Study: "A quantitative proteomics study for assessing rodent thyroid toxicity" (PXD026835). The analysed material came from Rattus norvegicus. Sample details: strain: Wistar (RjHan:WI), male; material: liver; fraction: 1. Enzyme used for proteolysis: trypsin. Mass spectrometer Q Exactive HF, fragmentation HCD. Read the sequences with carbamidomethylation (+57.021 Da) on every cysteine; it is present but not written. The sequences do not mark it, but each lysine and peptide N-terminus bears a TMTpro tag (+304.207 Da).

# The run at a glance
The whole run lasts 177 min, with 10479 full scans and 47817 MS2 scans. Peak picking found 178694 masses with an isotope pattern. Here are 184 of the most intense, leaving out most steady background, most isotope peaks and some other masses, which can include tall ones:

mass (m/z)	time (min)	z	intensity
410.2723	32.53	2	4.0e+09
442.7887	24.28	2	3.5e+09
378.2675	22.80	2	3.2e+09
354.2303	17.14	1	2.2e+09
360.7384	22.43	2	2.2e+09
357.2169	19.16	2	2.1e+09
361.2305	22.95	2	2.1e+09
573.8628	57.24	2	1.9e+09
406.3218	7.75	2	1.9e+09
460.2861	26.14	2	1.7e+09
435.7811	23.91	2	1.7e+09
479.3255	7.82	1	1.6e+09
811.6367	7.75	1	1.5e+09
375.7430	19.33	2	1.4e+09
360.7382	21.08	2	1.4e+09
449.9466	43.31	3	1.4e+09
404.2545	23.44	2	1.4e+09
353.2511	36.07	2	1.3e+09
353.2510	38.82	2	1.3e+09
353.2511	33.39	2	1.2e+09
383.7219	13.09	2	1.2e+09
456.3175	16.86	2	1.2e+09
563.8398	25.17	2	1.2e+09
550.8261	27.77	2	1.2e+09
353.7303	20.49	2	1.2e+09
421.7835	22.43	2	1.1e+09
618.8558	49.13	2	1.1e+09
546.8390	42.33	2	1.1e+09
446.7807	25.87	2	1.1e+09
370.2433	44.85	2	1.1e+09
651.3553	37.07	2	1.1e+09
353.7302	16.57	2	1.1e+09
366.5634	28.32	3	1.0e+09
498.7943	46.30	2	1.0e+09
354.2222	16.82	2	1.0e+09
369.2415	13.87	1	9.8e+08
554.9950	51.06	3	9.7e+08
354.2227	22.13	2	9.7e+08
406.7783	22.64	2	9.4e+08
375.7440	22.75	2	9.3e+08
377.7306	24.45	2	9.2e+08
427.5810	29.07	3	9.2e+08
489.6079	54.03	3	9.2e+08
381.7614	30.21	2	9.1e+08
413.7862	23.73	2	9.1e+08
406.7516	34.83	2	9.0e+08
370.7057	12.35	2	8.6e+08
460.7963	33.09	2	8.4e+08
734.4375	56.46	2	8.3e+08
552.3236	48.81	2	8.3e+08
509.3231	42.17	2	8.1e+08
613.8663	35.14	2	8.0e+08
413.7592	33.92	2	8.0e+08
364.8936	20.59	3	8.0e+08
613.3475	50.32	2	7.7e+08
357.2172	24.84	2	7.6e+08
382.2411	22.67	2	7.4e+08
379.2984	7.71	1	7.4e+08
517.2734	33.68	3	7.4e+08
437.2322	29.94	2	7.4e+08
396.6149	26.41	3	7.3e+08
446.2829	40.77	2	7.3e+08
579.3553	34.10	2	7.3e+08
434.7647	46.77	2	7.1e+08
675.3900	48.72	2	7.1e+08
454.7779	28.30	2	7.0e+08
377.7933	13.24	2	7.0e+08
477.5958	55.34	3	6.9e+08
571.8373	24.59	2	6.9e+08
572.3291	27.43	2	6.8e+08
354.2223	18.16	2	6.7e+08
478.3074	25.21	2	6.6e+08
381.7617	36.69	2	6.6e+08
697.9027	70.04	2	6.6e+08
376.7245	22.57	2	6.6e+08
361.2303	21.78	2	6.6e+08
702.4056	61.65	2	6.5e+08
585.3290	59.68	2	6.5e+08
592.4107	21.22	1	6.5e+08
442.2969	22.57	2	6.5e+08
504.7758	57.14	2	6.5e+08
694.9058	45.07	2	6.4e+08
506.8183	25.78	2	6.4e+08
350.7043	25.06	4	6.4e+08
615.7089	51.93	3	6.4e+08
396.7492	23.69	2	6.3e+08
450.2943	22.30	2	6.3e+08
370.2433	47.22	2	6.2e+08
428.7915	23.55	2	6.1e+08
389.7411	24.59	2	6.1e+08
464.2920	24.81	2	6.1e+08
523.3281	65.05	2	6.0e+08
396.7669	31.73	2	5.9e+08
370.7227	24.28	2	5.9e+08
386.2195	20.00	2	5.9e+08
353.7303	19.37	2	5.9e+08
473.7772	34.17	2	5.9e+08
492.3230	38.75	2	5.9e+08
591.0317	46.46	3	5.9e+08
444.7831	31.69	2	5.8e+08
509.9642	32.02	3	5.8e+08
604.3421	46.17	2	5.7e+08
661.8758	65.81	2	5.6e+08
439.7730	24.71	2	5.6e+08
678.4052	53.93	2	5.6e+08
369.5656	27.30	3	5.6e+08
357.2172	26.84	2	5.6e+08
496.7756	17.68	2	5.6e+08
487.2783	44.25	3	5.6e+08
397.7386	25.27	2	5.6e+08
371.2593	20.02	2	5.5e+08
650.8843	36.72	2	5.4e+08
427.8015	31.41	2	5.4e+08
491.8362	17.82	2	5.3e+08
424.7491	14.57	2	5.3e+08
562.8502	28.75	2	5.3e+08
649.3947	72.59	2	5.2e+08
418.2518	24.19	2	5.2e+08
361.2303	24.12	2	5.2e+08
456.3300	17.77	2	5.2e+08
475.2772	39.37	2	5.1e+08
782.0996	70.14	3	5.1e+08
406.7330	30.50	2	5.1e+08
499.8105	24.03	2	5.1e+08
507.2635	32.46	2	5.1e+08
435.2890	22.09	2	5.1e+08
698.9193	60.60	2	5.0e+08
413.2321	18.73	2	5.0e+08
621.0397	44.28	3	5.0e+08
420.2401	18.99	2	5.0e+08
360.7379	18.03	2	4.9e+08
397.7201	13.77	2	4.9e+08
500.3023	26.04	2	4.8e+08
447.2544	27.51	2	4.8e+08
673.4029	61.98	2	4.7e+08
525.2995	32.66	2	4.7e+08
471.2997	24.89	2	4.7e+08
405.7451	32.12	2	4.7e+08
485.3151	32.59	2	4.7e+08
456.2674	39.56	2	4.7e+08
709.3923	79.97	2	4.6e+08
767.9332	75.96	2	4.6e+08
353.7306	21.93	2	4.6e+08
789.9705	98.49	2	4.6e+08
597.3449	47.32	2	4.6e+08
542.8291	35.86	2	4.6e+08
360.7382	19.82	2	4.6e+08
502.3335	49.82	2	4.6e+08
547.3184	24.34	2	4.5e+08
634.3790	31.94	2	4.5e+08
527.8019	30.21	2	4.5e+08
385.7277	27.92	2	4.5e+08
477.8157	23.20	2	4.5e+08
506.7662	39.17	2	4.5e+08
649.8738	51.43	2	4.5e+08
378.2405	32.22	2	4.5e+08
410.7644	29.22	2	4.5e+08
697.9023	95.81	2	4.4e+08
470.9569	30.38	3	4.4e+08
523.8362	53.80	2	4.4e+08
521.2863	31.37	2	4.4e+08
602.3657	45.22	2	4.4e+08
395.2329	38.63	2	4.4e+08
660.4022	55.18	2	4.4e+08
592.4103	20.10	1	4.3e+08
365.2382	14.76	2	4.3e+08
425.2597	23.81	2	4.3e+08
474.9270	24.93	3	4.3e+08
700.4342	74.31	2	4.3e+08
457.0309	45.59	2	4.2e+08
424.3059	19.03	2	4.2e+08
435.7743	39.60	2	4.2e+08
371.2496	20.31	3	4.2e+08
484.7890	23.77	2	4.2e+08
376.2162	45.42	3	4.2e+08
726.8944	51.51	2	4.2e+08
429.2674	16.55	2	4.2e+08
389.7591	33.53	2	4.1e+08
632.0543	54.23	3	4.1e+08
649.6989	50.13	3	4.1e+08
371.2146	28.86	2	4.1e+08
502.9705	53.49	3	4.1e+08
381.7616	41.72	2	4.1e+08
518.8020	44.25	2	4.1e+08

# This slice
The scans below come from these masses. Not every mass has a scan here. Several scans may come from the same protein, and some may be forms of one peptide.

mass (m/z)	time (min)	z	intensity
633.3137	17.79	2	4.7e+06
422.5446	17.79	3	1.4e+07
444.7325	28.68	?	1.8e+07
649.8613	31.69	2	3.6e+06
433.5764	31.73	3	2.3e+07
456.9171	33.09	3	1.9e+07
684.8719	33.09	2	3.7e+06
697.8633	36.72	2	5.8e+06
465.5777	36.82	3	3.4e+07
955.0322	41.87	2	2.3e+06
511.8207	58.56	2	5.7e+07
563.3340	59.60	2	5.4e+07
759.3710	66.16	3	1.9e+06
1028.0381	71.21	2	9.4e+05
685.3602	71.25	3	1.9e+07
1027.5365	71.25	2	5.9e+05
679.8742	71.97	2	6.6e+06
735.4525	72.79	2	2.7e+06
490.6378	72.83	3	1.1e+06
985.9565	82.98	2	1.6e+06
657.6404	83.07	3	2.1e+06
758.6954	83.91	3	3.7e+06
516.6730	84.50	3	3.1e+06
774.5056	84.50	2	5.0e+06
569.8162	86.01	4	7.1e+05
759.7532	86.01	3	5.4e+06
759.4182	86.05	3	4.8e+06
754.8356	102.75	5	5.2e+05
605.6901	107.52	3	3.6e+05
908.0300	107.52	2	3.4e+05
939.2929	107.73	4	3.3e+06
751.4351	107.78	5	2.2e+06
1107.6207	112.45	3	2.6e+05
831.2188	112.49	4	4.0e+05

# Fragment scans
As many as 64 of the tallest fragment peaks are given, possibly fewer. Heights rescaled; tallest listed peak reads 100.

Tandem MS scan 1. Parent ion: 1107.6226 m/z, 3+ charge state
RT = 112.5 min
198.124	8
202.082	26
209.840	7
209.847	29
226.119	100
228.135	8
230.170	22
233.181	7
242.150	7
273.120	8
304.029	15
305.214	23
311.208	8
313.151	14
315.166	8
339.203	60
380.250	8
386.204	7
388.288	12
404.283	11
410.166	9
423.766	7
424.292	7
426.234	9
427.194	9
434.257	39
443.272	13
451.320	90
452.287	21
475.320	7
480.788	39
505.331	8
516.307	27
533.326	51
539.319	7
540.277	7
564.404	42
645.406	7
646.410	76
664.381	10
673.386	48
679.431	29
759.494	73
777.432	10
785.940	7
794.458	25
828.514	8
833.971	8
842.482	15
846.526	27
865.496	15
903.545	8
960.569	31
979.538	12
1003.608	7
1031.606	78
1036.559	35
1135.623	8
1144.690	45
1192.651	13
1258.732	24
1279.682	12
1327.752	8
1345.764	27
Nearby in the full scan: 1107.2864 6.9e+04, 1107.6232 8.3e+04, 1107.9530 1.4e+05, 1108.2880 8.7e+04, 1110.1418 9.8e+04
Best match: EVILSGGAINSPQLLMLSGVGNADDLK isolated at M+1
Confidence in the match: 0.99
From: Choline dehydrogenase, mitochondrial (Chdh, Q6UPE0)
Assignments:
198.124: internal PQ-CO
202.082: internal NS
226.119: internal PQ
228.135: internal IN
242.150: internal QL
273.120: internal SGGA
305.214: cleaved tag
313.151: internal SPQ
315.166: internal INS
339.203: internal PQL
386.204: internal AINS
426.234: internal SPQL
427.194: internal NSPQ
434.257: b1
451.320: y1
452.287: internal PQLL
505.331: a2
533.326: b2
564.404: y2
646.410: b3
679.431: y3
759.494: b4
777.432: y4-NH3
794.458: y4
828.514: b5-H2O
846.526: b5
865.496: y5
903.545: b6
960.569: b7
979.538: y6
1003.608: a8
1031.606: b8
1036.559: y7
1135.623: y8
1144.690: b9
1192.651: y9
1258.732: b10
1279.682: y10
1327.752: b11-H2O
1345.764: b11

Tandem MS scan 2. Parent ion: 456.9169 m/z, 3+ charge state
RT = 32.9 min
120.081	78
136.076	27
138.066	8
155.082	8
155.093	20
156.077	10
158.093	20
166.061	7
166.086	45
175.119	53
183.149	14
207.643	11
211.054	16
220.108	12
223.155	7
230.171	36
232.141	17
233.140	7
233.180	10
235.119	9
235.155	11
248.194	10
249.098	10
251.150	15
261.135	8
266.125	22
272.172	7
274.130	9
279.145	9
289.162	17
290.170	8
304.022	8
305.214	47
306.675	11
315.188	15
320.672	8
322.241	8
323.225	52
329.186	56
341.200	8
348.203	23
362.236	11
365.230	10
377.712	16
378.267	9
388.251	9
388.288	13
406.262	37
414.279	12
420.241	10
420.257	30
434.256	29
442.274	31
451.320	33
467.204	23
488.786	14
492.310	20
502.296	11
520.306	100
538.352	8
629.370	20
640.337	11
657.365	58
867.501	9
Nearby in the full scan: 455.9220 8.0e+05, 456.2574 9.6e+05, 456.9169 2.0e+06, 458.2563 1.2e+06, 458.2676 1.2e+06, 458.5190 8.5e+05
Best match: TNHPLHQAF
Confidence in the match: 0.98
From: Choline dehydrogenase, mitochondrial (Chdh, Q6UPE0)
Assignments:
120.081: immonium F
166.086: y1
305.214: cleaved tag
320.672: b3-NH3(2+)
329.186: b3(2+)
348.203: internal HPL
377.712: b4(2+)
378.267: a1
406.262: b1
434.256: b5(2+)
492.310: a2
502.296: b2-H2O
520.306: b2
629.370: a3
640.337: b3-NH3
657.365: b3
867.501: b5

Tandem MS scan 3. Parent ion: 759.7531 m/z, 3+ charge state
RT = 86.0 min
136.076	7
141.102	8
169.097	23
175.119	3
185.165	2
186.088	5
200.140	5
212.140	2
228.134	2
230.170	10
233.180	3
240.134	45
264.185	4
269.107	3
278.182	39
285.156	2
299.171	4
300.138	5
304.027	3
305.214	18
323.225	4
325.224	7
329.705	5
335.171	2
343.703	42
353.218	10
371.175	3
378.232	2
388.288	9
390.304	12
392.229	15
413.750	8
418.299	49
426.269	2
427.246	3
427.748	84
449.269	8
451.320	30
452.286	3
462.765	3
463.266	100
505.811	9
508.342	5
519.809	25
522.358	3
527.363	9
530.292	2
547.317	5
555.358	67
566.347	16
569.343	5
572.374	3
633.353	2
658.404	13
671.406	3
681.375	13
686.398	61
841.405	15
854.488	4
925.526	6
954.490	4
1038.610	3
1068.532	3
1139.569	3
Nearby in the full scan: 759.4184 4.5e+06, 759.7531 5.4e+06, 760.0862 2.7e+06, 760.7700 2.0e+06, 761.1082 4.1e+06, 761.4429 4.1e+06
Best match: IHMPAALVANLCDDK isolated at M+1
Confidence in the match: 0.99
From: Choline dehydrogenase, mitochondrial (Chdh, Q6UPE0)
Assignments:
141.102: internal PA-CO
169.097: internal PA
186.088: internal AN
200.140: internal NL-CO
228.134: internal NL
240.134: internal PAA
269.107: internal HM
278.182: b2(2+)
285.156: internal VAN
299.171: internal ANL
300.138: internal MPA
305.214: cleaved tag
343.703: b3(2+)
353.218: internal PAAL
371.175: internal MPAA
390.304: a1
392.229: b4(2+)
418.299: b1
427.748: b5(2+)
451.320: y1
452.286: internal PAALV
463.266: b6(2+)
519.809: b7(2+)
527.363: a2
555.358: b2
566.347: y2
569.343: b8(2+)
658.404: a3
681.375: y3
686.398: b3
841.405: y4
854.488: b5
925.526: b6
954.490: y5
1038.610: b7
1068.532: y6
1139.569: y7

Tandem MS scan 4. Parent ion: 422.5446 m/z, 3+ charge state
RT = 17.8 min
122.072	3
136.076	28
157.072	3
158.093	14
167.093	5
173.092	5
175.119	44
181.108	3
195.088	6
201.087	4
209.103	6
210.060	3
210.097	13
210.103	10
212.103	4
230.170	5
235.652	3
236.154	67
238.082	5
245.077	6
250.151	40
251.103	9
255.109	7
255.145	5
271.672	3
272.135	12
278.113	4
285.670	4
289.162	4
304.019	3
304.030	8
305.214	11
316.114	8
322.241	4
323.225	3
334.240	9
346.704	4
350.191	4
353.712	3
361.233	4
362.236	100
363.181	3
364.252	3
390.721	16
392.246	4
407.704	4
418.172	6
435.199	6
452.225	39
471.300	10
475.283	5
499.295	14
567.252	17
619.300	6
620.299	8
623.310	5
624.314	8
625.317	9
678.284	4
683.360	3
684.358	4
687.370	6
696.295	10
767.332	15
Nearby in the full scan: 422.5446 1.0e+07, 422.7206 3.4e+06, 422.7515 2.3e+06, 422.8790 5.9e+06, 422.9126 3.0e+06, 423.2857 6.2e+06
Best match: GHAEDYNR
Confidence in the match: 0.99
From: Choline dehydrogenase, mitochondrial (Chdh, Q6UPE0)
Assignments:
136.076: immonium Y
158.093: y1-NH3
173.092: internal AE-CO
175.119: y1
181.108: internal HA-CO
201.087: internal AE
209.103: internal HA
245.077: internal ED
250.151: b2(2+)
272.135: y2-NH3
278.113: internal YN
285.670: b3(2+)
289.162: y2
305.214: cleaved tag
316.114: internal AED
334.240: a1
350.191: b4(2+)
362.236: b1
407.704: b5(2+)
435.199: y3-NH3
452.225: y3
471.300: a2
499.295: b2
567.252: y4
678.284: y5-H2O
696.295: y5
767.332: y6

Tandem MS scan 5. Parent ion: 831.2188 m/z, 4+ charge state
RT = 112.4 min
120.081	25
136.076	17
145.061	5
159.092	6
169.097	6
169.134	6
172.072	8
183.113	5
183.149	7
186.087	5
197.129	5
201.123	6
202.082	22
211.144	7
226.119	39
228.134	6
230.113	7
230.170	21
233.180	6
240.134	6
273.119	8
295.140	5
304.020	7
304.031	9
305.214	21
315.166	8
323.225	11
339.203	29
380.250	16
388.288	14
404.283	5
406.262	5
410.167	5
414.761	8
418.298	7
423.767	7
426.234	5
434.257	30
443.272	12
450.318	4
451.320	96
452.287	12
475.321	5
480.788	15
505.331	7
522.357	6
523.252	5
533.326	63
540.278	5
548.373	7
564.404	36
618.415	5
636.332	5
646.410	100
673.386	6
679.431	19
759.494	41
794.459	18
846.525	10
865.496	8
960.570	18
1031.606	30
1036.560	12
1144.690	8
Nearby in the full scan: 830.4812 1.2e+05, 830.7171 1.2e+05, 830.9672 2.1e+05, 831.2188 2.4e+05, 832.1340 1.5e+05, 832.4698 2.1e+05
Best match: EVILSGGAINSPQLLMLSGVGNADDLK isolated at M+2
Confidence in the match: 0.99
From: Choline dehydrogenase, mitochondrial (Chdh, Q6UPE0)
Assignments:
145.061: internal SG
172.072: internal GN
183.113: internal LS-H2O
186.087: internal NA
201.123: internal LS
202.082: internal NS
226.119: internal PQ
228.134: internal IN
273.119: internal SGGA
305.214: cleaved tag
315.166: internal INS
339.203: internal PQL
406.262: a1
426.234: internal SPQL
434.257: b1
451.320: y1
452.287: internal PQLL
505.331: a2
533.326: b2
564.404: y2
618.415: a3
646.410: b3
679.431: y3
759.494: b4
794.459: y4
846.525: b5
865.496: y5
960.570: b7
1031.606: b8
1036.560: y7
1144.690: b9

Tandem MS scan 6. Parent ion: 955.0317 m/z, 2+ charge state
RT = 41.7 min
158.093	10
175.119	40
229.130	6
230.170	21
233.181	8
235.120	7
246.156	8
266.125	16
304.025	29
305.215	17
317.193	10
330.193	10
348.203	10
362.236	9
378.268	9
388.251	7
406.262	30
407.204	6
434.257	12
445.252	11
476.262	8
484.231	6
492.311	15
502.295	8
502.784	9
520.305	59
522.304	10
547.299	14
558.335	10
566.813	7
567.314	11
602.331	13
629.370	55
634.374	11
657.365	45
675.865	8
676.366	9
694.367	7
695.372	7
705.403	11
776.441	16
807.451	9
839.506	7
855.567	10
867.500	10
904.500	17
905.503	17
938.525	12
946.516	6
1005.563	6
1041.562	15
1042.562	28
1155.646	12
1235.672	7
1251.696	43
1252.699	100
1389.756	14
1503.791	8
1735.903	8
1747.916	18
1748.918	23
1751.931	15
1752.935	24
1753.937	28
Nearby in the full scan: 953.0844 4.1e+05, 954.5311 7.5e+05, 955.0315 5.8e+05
Best match: TNHPLHQAFLQAAR isolated at M+1
Confidence in the match: 0.99
From: Choline dehydrogenase, mitochondrial (Chdh, Q6UPE0)
Assignments:
158.093: y1-NH3
175.119: y1
229.130: y2-NH3
235.120: internal HP
246.156: y2
266.125: internal HQ
305.215: cleaved tag
317.193: y3
348.203: internal HPL
378.268: a1
406.262: b1
445.252: y4
476.262: internal PLHQ
484.231: internal HQAF
492.311: a2
502.295: b2-H2O
520.305: b2
547.299: internal PLHQA
558.335: y5
566.813: b7(2+)
567.314: b7(2+)+i
602.331: b8(2+)
629.370: a3
657.365: b3
675.865: b9(2+)
676.366: b9(2+)+i
694.367: internal PLHQAF
695.372: internal PLHQAF+i
705.403: y6
776.441: y7
839.506: a5
867.500: b5
904.500: y8
905.503: y8+i
1041.562: y9
1042.562: y9+i
1251.696: y11
1252.699: y11+i

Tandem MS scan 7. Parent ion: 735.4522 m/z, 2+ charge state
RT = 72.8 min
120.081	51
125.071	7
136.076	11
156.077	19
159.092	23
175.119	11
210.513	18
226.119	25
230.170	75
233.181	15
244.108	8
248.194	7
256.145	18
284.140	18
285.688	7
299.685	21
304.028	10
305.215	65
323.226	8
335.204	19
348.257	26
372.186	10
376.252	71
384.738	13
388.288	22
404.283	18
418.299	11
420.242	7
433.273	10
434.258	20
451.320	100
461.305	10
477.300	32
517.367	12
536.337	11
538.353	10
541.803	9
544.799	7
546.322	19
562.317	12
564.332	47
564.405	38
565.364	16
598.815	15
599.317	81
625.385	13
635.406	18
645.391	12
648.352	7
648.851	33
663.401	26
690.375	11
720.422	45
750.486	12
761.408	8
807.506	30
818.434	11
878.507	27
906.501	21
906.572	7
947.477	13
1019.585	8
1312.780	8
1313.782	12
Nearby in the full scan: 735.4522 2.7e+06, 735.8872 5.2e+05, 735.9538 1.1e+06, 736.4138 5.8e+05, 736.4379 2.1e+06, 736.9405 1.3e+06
Best match: ATSVGWLK
Confidence in the match: 0.99
From: Choline dehydrogenase, mitochondrial (Chdh, Q6UPE0)
Assignments:
159.092: immonium W
305.215: cleaved tag
348.257: a1
376.252: b1
451.320: y1
477.300: b2
536.337: a3
546.322: b3-H2O
564.332: b3
564.405: y2
635.406: a4
645.391: b4-H2O
663.401: b4
720.422: b5
750.486: y3
807.506: y4
878.507: a6
906.501: b6
906.572: y5
1019.585: b7

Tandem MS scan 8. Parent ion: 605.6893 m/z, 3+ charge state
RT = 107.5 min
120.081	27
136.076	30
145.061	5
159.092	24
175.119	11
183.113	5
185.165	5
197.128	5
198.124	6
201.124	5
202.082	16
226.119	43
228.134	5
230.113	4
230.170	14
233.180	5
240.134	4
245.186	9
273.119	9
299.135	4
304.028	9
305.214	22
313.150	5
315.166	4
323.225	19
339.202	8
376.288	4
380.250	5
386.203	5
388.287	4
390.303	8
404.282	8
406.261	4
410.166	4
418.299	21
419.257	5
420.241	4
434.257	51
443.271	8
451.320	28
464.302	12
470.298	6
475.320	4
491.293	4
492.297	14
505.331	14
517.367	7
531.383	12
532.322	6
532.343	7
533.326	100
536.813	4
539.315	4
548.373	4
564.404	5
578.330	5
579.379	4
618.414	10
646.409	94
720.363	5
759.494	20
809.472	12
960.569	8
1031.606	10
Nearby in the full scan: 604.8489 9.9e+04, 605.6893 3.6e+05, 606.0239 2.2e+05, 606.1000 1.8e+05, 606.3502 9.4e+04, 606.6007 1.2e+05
Best match: EVILSGGAINSPQLL
Confidence in the match: 0.99
From: Choline dehydrogenase, mitochondrial (Chdh, Q6UPE0)
Assignments:
202.082: internal SGG
245.186: y2
273.119: internal SGGA
299.135: internal NSP
305.214: cleaved tag
313.150: internal SPQ
315.166: internal INS
339.202: internal PQL
386.203: internal AINS
406.261: a1
434.257: b1
470.298: y4
505.331: a2
533.326: b2
539.315: y5-H2O
618.414: a3
646.409: b3
759.494: b4
960.569: b7
1031.606: b8

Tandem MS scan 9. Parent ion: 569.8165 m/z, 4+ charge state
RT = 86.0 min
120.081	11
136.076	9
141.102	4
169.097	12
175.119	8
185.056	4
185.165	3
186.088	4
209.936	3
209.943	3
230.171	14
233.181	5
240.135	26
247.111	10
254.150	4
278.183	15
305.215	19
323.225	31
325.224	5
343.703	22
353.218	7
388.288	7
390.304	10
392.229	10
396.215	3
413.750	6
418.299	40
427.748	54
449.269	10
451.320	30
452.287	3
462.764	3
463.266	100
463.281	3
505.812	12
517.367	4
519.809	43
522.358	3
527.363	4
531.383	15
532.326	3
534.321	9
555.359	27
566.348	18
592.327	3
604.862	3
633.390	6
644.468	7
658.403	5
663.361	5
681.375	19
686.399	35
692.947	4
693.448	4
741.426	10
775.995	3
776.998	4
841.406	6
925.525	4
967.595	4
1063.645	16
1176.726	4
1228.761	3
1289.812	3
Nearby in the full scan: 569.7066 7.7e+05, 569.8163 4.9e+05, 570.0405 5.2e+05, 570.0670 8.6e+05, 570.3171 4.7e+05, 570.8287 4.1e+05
Best match: IHMPAALVANLCDDK
Confidence in the match: 0.99
From: Choline dehydrogenase, mitochondrial (Chdh, Q6UPE0)
Assignments:
141.102: internal PA-CO
169.097: internal PA
186.088: internal AN
240.135: internal PAA
278.183: b2(2+)
305.215: cleaved tag
343.703: b3(2+)
353.218: internal PAAL
390.304: a1
392.229: b4(2+)
418.299: b1
427.748: b5(2+)
451.320: y1
452.287: internal PAALV
463.266: b6(2+)
519.809: b7(2+)
527.363: a2
555.359: b2
566.348: y2
604.862: b9(2+)
658.403: a3
663.361: y3-H2O
681.375: y3
686.399: b3
841.406: y4
925.525: b6

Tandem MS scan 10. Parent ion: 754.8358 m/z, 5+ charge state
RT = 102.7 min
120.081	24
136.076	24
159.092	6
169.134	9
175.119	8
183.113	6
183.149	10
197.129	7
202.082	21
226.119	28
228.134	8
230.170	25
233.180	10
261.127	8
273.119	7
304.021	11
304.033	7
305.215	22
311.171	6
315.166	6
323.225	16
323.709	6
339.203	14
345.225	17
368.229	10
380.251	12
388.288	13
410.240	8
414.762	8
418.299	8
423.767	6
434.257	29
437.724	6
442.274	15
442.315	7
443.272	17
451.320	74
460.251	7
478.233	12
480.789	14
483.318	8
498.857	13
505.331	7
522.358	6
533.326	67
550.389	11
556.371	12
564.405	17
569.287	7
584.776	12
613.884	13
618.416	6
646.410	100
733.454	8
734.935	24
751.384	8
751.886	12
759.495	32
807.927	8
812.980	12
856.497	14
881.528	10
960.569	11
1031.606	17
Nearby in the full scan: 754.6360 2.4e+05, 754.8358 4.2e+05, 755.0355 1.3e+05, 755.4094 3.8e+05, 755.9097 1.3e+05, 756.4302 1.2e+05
Best match: EVILSGGAINSPQLLM[+15.9949]LSGVGNADDLKK isolated at M+2
Confidence in the match: 0.98
From: Choline dehydrogenase, mitochondrial (Chdh, Q6UPE0)
Assignments:
202.082: internal NS
226.119: internal PQ
228.134: internal IN
261.127: internal LM[+15.9949]
273.119: internal SGGA
305.215: cleaved tag
315.166: internal INS
339.203: internal PQL
434.257: b1
442.315: y2(2+)
451.320: y1
498.857: y3(2+)
505.331: a2
533.326: b2
556.371: y4(2+)
613.884: y5(2+)
618.416: a3
646.410: b3
734.935: y8(2+)
759.495: b4
812.980: y10(2+)
856.497: y11(2+)
960.569: b7
1031.606: b8

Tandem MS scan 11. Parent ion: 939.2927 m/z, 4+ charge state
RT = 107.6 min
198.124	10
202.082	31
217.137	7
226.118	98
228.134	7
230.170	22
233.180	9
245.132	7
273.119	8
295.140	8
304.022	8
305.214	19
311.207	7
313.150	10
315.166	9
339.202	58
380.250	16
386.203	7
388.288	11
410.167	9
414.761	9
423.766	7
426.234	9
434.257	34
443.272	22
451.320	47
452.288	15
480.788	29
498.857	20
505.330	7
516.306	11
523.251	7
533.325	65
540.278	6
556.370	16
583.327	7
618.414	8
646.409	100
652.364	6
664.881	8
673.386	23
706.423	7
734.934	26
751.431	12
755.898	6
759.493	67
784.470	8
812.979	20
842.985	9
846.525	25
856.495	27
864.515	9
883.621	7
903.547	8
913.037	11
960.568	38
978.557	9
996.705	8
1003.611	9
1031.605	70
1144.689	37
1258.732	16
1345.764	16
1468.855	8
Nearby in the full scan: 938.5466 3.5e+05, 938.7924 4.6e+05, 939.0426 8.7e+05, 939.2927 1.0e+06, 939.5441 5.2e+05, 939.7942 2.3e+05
Best match: EVILSGGAINSPQLLMLSGVGNADDLKK isolated at M+2
Confidence in the match: 0.98
From: Choline dehydrogenase, mitochondrial (Chdh, Q6UPE0)
Assignments:
198.124: internal PQ-CO
202.082: internal NS
217.137: internal LM-CO
226.118: internal PQ
228.134: internal IN
245.132: internal LM
273.119: internal SGGA
295.140: internal SPQ-H2O
305.214: cleaved tag
313.150: internal SPQ
315.166: internal INS
339.202: internal PQL
386.203: internal AINS
426.234: internal SPQL
434.257: b1
451.320: y1
452.288: internal PQLL
498.857: y3(2+)
505.330: a2
533.325: b2
556.370: y4(2+)
583.327: internal PQLLM
618.414: a3
646.409: b3
706.423: y7(2+)
734.934: y8(2+)
759.493: b4
784.470: y9(2+)
812.979: y10(2+)
846.525: b5
856.495: y11(2+)
883.621: y2
903.547: b6
913.037: y12(2+)
960.568: b7
978.557: y13(2+)
996.705: y3
1003.611: a8
1031.605: b8
1144.689: b9
1258.732: b10
1345.764: b11
1468.855: y8

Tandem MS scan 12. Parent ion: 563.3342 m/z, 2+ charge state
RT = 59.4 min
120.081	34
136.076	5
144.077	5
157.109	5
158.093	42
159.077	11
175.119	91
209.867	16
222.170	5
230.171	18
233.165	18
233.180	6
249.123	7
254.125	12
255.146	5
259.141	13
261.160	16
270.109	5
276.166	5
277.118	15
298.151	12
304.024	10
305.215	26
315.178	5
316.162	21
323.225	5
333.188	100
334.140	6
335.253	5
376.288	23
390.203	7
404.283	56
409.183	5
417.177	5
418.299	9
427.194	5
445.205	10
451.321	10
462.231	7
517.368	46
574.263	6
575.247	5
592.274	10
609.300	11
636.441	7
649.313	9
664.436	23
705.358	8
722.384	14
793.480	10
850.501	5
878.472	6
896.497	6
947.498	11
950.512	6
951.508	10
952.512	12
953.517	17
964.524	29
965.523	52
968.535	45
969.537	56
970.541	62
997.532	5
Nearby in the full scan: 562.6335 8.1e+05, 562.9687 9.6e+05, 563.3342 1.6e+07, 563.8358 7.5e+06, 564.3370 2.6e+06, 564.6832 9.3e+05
Best match: VLFEGTR
Confidence in the match: 0.99
From: Choline dehydrogenase, mitochondrial (Chdh, Q6UPE0)
Assignments:
120.081: immonium F
157.109: y1-H2O
158.093: y1-NH3
159.077: internal GT
175.119: y1
233.165: internal LF-CO
249.123: internal FE-CO
259.141: y2-NH3
261.160: internal LF
276.166: y2
277.118: internal FE
305.215: cleaved tag
315.178: y3-H2O
316.162: y3-NH3
333.188: y3
334.140: internal FEG
376.288: a1
390.203: internal LFE
404.283: b1
445.205: y4-NH3
462.231: y4
517.368: b2
592.274: y5-NH3
609.300: y5
636.441: a3
664.436: b3
705.358: y6-NH3
722.384: y6
793.480: b4
850.501: b5

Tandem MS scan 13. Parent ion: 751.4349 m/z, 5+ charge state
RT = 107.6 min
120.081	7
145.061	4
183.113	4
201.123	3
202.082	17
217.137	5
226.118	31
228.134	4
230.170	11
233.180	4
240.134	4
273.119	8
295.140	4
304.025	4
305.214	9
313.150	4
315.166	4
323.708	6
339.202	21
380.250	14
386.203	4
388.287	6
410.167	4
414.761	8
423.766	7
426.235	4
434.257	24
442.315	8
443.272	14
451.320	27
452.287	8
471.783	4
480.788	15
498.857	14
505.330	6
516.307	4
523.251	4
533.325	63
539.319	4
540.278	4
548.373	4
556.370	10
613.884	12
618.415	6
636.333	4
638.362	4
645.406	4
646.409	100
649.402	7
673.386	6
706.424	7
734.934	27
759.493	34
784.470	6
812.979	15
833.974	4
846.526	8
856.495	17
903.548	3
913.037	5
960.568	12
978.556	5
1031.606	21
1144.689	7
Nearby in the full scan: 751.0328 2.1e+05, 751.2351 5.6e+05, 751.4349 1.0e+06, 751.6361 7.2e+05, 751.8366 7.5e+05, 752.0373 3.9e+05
Best match: EVILSGGAINSPQLLMLSGVGNADDLKK isolated at M+1
Confidence in the match: 0.98
From: Choline dehydrogenase, mitochondrial (Chdh, Q6UPE0)
Assignments:
145.061: internal SG
183.113: internal LS-H2O
201.123: internal LS
202.082: internal NS
226.118: internal PQ
228.134: internal IN
273.119: internal SGGA
295.140: internal SPQ-H2O
305.214: cleaved tag
313.150: internal SPQ
315.166: internal INS
339.202: internal PQL
386.203: internal AINS
426.235: internal SPQL
434.257: b1
442.315: y2(2+)
451.320: y1
452.287: internal PQLL
498.857: y3(2+)
505.330: a2
533.325: b2
556.370: y4(2+)
613.884: y5(2+)
618.415: a3
646.409: b3
649.402: y6(2+)
706.424: y7(2+)
734.934: y8(2+)
759.493: b4
784.470: y9(2+)
812.979: y10(2+)
846.526: b5
856.495: y11(2+)
903.548: b6
913.037: y12(2+)
960.568: b7
978.556: y13(2+)
1031.606: b8
1144.689: b9

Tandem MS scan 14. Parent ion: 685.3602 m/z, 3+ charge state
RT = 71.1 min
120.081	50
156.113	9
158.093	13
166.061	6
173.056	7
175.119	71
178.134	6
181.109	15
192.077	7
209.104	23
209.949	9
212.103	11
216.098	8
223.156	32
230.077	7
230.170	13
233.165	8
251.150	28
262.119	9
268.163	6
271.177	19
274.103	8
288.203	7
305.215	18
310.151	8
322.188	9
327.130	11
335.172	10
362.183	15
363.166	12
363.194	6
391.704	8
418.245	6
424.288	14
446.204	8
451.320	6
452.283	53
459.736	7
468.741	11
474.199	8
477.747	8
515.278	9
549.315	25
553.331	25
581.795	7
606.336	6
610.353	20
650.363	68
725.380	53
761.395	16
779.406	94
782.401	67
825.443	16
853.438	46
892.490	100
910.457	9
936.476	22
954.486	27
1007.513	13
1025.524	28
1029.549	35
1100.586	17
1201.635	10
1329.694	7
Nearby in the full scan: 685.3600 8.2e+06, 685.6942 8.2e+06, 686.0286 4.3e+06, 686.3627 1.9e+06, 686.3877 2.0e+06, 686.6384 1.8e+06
Best match: FTGDGATAHLETGGFIR
Confidence in the match: 0.99
From: Choline dehydrogenase, mitochondrial (Chdh, Q6UPE0)
Assignments:
120.081: immonium F
158.093: y1-NH3
173.056: internal GD
175.119: y1
181.109: internal AH-CO
209.104: internal AH
216.098: internal TGG
223.156: internal HL-CO
230.077: internal GDG
251.150: internal HL
262.119: internal GGF
271.177: y2-NH3
274.103: internal TGD
288.203: y2
305.215: cleaved tag
310.151: internal TAH
322.188: internal AHL
363.166: internal TGGF
418.245: y3-NH3
424.288: a1
452.283: b1
515.278: y9(2+)
549.315: y5
553.331: b2
581.795: b9(2+)
610.353: b3
650.363: y6
725.380: b4
761.395: y7-H2O
779.406: y7
782.401: b5
825.443: a6
853.438: b6
892.490: y8
936.476: b7-H2O
954.486: b7
1007.513: b8-H2O
1025.524: b8
1029.549: y9
1100.586: y10
1201.635: y11
1329.694: y13

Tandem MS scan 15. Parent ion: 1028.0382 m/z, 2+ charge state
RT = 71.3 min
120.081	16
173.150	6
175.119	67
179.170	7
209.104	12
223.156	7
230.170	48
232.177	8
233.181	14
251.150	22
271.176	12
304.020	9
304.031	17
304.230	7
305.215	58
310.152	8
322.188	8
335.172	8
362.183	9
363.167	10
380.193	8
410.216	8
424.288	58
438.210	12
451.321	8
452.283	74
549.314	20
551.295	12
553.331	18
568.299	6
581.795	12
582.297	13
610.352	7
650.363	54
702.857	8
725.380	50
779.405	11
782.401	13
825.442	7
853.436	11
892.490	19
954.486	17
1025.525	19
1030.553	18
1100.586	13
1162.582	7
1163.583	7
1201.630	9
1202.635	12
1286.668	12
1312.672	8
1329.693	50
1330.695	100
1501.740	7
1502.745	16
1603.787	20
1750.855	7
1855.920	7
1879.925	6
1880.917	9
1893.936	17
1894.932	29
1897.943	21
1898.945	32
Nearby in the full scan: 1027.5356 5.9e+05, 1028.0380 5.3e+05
Best match: FTGDGATAHLETGGFIR isolated at M+1
Confidence in the match: 0.99
From: Choline dehydrogenase, mitochondrial (Chdh, Q6UPE0)
Assignments:
120.081: immonium F
175.119: y1
209.104: internal AH
223.156: internal HL-CO
251.150: internal HL
271.176: y2-NH3
305.215: cleaved tag
310.152: internal TAH
322.188: internal AHL
362.183: internal HLE-H2O
363.167: internal TGGF
380.193: internal HLE
424.288: a1
452.283: b1
549.314: y5
553.331: b2
581.795: b9(2+)
582.297: b9(2+)+i
610.352: b3
650.363: y6
702.857: b11(2+)
725.380: b4
779.405: y7
782.401: b5
825.442: a6
853.436: b6
892.490: y8
954.486: b7
1025.525: b8
1100.586: y10
1162.582: b9
1163.583: b9+i
1201.630: y11
1202.635: y11+i
1312.672: y13-NH3
1329.693: y13
1330.695: y13+i
1501.740: y15
1502.745: y15+i

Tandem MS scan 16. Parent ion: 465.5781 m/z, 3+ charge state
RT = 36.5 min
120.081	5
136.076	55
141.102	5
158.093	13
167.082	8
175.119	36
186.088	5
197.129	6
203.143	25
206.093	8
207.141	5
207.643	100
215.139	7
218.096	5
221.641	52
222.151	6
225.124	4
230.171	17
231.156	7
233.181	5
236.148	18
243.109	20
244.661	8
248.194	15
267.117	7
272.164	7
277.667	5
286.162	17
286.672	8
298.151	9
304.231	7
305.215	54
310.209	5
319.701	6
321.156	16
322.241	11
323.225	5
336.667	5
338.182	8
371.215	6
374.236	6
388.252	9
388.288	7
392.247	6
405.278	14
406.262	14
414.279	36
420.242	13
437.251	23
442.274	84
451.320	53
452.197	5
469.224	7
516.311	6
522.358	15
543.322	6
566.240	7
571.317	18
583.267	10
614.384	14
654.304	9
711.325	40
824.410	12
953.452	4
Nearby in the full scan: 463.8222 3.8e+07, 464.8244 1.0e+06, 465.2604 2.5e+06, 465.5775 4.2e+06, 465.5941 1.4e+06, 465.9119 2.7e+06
Best match: HELGANMYR
Confidence in the match: 0.99
From: Choline dehydrogenase, mitochondrial (Chdh, Q6UPE0)
Assignments:
136.076: immonium Y
158.093: y1-NH3
175.119: y1
186.088: internal AN
221.641: b1(2+)
243.109: internal GAN
286.162: b2(2+)
305.215: cleaved tag
321.156: y2-NH3
338.182: y2
371.215: b4(2+)
414.279: a1
442.274: b1
452.197: y3-NH3
469.224: y3
543.322: a2
566.240: y4-NH3
571.317: b2
583.267: y4
654.304: y5
711.325: y6
824.410: y7
953.452: y8

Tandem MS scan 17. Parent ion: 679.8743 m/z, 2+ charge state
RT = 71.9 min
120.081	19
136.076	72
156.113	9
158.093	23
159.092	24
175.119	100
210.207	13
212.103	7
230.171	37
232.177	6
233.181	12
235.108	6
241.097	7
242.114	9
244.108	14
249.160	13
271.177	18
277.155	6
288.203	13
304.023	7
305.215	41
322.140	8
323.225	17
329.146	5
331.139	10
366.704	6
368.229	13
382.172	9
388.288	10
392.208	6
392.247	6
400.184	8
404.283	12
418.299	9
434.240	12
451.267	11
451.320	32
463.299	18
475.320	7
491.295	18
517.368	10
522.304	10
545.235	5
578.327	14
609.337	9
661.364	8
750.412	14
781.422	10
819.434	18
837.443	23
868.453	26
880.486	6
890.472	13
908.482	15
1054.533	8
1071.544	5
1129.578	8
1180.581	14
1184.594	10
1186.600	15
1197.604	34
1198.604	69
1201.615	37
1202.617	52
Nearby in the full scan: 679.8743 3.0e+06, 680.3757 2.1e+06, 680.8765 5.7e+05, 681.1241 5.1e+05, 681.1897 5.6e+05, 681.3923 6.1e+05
Best match: WSTASAYLR
Confidence in the match: 0.99
From: Choline dehydrogenase, mitochondrial (Chdh, Q6UPE0)
Assignments:
136.076: immonium Y
158.093: y1-NH3
159.092: immonium W
175.119: y1
235.108: internal AY
249.160: internal YL-CO
271.177: y2-NH3
277.155: internal YL
288.203: y2
305.215: cleaved tag
322.140: internal SAY
434.240: y3-NH3
451.267: y3
463.299: a1
491.295: b1
522.304: y4
578.327: b2
609.337: y5
661.364: b3-H2O
750.412: b4
781.422: y7
819.434: b5-H2O
837.443: b5
868.453: y8
880.486: a6
890.472: b6-H2O
908.482: b6
1071.544: b7

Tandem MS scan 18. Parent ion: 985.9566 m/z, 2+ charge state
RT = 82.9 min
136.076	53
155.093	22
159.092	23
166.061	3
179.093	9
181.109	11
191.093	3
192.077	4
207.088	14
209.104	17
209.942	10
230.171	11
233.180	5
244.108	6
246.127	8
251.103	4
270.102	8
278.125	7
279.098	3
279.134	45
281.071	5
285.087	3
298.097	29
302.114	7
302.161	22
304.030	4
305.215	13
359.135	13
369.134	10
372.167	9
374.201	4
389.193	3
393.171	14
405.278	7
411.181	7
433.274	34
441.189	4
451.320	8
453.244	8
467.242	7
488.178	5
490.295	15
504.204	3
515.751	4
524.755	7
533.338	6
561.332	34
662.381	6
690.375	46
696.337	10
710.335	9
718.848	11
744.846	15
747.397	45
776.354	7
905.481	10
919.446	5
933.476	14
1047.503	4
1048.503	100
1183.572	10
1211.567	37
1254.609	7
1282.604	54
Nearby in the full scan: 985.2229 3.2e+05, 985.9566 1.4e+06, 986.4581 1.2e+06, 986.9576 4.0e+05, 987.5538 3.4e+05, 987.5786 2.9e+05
Best match: QGAEGWDYAHCLPY
Confidence in the match: 0.99
From: Choline dehydrogenase, mitochondrial (Chdh, Q6UPE0)
Assignments:
136.076: immonium Y
159.092: immonium W
181.109: internal AH-CO
209.104: internal AH
244.108: internal GW
251.103: internal DY-CO
270.102: internal HC-CO
279.098: internal DY
279.134: y2
298.097: internal HC
302.114: internal WD
305.215: cleaved tag
359.135: internal GWD
369.134: internal AHC
372.167: internal YAH
405.278: a1
411.181: internal HCL
433.274: b1
488.178: internal EGWD
490.295: b2
533.338: a3
561.332: b3
662.381: a4
690.375: b4
710.335: b10(2+)
747.397: b5
905.481: a6
933.476: b6
1048.503: b7
1183.572: a8
1211.567: b8
1254.609: a9
1282.604: b9

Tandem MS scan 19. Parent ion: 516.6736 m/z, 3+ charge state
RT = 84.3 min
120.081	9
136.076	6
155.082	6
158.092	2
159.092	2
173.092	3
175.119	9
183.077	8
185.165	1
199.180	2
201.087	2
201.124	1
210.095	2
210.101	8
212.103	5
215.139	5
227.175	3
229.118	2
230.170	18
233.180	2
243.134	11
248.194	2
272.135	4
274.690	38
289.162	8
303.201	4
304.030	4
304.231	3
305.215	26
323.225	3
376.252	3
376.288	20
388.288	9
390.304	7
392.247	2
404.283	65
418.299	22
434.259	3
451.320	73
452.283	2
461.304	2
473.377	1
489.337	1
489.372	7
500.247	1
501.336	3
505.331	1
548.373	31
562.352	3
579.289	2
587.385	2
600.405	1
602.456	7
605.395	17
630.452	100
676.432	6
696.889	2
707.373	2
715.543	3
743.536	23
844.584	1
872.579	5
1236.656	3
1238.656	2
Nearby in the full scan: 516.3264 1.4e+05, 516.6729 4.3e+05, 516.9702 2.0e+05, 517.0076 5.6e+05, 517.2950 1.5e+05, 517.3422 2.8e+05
Best match: VLLLEAGPK
Confidence in the match: 0.99
From: Choline dehydrogenase, mitochondrial (Chdh, Q6UPE0)
Assignments:
155.082: internal GP
173.092: internal EA-CO
183.077: internal EA-H2O
199.180: internal LL-CO
201.087: internal EA
215.139: internal LE-CO
227.175: internal LL
243.134: internal LE
274.690: y2(2+)
303.201: y3(2+)
305.215: cleaved tag
376.288: a1
404.283: b1
451.320: y1
489.372: a2
548.373: y2
587.385: y3-H2O
602.456: a3
605.395: y3
630.452: b3
676.432: y4
715.543: a4
743.536: b4
844.584: a5
872.579: b5

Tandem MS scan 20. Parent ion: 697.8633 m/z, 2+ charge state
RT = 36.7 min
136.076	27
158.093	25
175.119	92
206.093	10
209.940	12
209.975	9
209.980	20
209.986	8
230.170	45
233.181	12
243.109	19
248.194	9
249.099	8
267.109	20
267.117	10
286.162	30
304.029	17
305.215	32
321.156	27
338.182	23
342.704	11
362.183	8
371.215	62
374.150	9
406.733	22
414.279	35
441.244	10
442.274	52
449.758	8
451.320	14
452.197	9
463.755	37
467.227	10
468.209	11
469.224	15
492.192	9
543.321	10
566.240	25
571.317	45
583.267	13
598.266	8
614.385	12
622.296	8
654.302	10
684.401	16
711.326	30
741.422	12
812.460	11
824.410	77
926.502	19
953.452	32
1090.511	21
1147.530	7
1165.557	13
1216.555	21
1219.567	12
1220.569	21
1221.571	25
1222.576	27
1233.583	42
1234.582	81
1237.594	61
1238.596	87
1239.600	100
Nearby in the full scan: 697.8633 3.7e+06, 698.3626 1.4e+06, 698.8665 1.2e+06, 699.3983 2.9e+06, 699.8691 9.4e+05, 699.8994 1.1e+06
The same neutral mass as scan 16, at another charge and at about the same time. The peaks in common include scan 16's y1, y2, y3, y4, y5, y6, y7 and y8.
Best match: HELGANMYR
Confidence in the match: 0.99
From: Choline dehydrogenase, mitochondrial (Chdh, Q6UPE0)
Assignments:
136.076: immonium Y
158.093: y1-NH3
175.119: y1
243.109: internal GAN
305.215: cleaved tag
321.156: y2-NH3
338.182: y2
371.215: b4(2+)
374.150: internal GANM
406.733: b5(2+)
414.279: a1
442.274: b1
452.197: y3-NH3
463.755: b6(2+)
469.224: y3
543.321: a2
566.240: y4-NH3
571.317: b2
583.267: y4
654.302: y5
684.401: b3
711.326: y6
741.422: b4
812.460: b5
824.410: y7
926.502: b6
953.452: y8

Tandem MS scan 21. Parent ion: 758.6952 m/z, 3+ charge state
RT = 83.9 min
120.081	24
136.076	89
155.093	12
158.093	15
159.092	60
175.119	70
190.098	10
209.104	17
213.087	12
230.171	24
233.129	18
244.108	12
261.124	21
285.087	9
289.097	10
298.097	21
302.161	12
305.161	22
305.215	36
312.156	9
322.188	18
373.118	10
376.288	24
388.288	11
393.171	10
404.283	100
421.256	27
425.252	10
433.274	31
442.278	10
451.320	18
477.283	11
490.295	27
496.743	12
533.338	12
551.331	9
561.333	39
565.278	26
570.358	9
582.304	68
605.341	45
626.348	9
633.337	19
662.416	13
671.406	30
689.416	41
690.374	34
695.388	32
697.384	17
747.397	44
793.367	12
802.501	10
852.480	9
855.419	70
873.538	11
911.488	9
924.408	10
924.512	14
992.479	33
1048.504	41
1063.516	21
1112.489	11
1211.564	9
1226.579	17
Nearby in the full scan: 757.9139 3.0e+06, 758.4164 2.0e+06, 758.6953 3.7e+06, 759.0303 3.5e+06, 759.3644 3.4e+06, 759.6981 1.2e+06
Compared with scan 18, this peptide measures about 303.17 Da heavier. Shared peaks include scan 18's b1, b2, b3, b4, b5, b7 and b8. Moved by the same mass: that scan's y2 to 582.304 (y4 here).
Best match: QGAEGWDYAHCLPYFR
Confidence in the match: 0.99
From: Choline dehydrogenase, mitochondrial (Chdh, Q6UPE0)
Assignments:
120.081: immonium F
136.076: immonium Y
158.093: y1-NH3
159.092: immonium W
175.119: y1
209.104: internal AH
233.129: internal PY-CO
244.108: internal GW
261.124: internal PY
298.097: internal HC
305.161: y2-NH3
305.215: cleaved tag
322.188: y2
433.274: b1
490.295: b2
496.743: y7(2+)
533.338: a3
561.333: b3
565.278: y4-NH3
582.304: y4
690.374: b4
695.388: y5
747.397: b5
855.419: y6
992.479: y7
1048.504: b7
1063.516: y8
1211.564: b8
1226.579: y9

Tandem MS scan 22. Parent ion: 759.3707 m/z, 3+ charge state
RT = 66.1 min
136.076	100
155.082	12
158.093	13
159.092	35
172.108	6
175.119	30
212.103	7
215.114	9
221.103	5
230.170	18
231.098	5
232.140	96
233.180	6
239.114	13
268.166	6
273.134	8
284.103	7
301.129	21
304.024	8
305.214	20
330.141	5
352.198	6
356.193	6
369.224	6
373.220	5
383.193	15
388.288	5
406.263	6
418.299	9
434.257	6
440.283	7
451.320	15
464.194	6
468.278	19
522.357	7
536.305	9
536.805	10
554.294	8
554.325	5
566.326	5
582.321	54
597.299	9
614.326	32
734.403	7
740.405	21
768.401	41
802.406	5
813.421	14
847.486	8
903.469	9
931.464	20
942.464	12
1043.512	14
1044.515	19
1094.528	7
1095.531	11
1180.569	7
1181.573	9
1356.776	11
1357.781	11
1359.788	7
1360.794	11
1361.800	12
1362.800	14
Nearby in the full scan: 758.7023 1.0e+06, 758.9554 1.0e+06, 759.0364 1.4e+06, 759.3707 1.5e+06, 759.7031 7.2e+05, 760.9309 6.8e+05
Best match: YNWYYHTEAQPGLDGR isolated at M+2
Confidence in the match: 0.99
From: Choline dehydrogenase, mitochondrial (Chdh, Q6UPE0)
Assignments:
136.076: immonium Y
155.082: internal PG
158.093: y1-NH3
159.092: immonium W
175.119: y1
215.114: y2-NH3
221.103: internal HT-H2O
231.098: internal TE
232.140: y2
239.114: internal HT
268.166: internal PGL
273.134: internal NW-CO
301.129: internal NW
305.214: cleaved tag
330.141: y3-NH3
383.193: internal PGLD
440.283: a1
464.194: internal NWY
468.278: b1
554.325: a2
582.321: b2
597.299: y6-NH3
614.326: y6
740.405: a3
768.401: b3
813.421: y8
903.469: a4
931.464: b4
942.464: y9
1043.512: y10
1044.515: y10+i
1094.528: b5
1095.531: b5+i
1180.569: y11
1181.573: y11+i

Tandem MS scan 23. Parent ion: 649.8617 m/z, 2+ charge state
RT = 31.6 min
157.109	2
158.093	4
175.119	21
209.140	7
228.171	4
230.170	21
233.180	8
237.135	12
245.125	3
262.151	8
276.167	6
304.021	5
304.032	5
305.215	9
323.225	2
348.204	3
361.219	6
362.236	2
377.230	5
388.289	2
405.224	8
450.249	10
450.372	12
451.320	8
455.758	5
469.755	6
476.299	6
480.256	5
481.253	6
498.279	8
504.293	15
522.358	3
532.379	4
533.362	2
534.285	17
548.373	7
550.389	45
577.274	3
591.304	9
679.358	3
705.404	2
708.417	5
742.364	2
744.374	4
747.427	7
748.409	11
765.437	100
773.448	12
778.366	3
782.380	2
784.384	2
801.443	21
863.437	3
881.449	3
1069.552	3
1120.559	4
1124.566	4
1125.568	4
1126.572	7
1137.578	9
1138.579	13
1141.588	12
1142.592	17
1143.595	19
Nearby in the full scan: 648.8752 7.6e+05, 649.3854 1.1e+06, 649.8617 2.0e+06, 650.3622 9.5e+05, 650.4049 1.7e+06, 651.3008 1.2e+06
Best match: GGDGPLHVSR
Confidence in the match: 0.99
From: Choline dehydrogenase, mitochondrial (Chdh, Q6UPE0)
Assignments:
157.109: y1-H2O
158.093: y1-NH3
175.119: y1
209.140: internal HV-CO
237.135: internal HV
245.125: y2-NH3
262.151: y2
305.215: cleaved tag
348.204: internal PLH
361.219: y3
362.236: b1
405.224: internal GPLH
469.755: b7(2+)
481.253: y4-NH3
498.279: y4
534.285: b3
591.304: b4
708.417: y6
747.427: y7-H2O
748.409: y7-NH3
765.437: y7
773.448: a6
801.443: b6
863.437: y8-NH3

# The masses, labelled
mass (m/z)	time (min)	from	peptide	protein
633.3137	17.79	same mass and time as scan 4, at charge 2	GHAEDYNR	Chdh
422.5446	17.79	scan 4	GHAEDYNR	Chdh
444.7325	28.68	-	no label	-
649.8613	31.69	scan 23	GGDGPLHVSR	Chdh
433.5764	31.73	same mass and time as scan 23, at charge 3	GGDGPLHVSR	Chdh
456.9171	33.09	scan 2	TNHPLHQAF	Chdh
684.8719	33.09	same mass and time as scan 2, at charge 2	TNHPLHQAF	Chdh
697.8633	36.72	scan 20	HELGANMYR	Chdh
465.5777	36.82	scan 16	HELGANMYR	Chdh
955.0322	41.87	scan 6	TNHPLHQAFLQAAR isolated at M+1	Chdh
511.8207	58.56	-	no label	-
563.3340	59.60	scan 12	VLFEGTR	Chdh
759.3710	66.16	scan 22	YNWYYHTEAQPGLDGR isolated at M+2	Chdh
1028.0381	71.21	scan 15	FTGDGATAHLETGGFIR isolated at M+1	Chdh
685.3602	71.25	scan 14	FTGDGATAHLETGGFIR	Chdh
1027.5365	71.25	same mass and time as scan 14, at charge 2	FTGDGATAHLETGGFIR	Chdh
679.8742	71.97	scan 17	WSTASAYLR	Chdh
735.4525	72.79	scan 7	ATSVGWLK	Chdh
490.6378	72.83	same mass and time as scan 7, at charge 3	ATSVGWLK	Chdh
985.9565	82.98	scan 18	QGAEGWDYAHCLPY	Chdh
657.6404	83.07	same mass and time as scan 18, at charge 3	QGAEGWDYAHCLPY	Chdh
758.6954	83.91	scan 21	QGAEGWDYAHCLPYFR	Chdh
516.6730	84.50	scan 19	VLLLEAGPK	Chdh
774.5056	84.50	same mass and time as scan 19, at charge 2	VLLLEAGPK	Chdh
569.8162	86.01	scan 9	IHMPAALVANLCDDK	Chdh
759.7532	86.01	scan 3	IHMPAALVANLCDDK isolated at M+1	Chdh
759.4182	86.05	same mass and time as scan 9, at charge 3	IHMPAALVANLCDDK	Chdh
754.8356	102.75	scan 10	EVILSGGAINSPQLLM[+15.9949]LSGVGNADDLKK isolated at M+2	Chdh
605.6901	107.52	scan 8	EVILSGGAINSPQLL	Chdh
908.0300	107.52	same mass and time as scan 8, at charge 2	EVILSGGAINSPQLL	Chdh
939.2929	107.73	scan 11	EVILSGGAINSPQLLMLSGVGNADDLKK isolated at M+2	Chdh
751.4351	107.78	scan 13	EVILSGGAINSPQLLMLSGVGNADDLKK isolated at M+1	Chdh
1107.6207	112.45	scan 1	EVILSGGAINSPQLLMLSGVGNADDLK isolated at M+1	Chdh
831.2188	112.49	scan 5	EVILSGGAINSPQLLMLSGVGNADDLK isolated at M+2	Chdh

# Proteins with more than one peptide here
- Scans 1, 2, 3, 4, 5, 6, 7, 8, 9, 10, 11, 12, 13, 14, 15, 16, 17, 18, 19, 20, 21, 22 and 23: 17 peptides of Choline dehydrogenase, mitochondrial (Chdh, Q6UPE0). These scans cover residues 72-80, 93-123, 147-154, 158-173, 178-196, 199-212, 243-251, 270-276, 296-323, 377-393 and 434-441 of its 599 residues.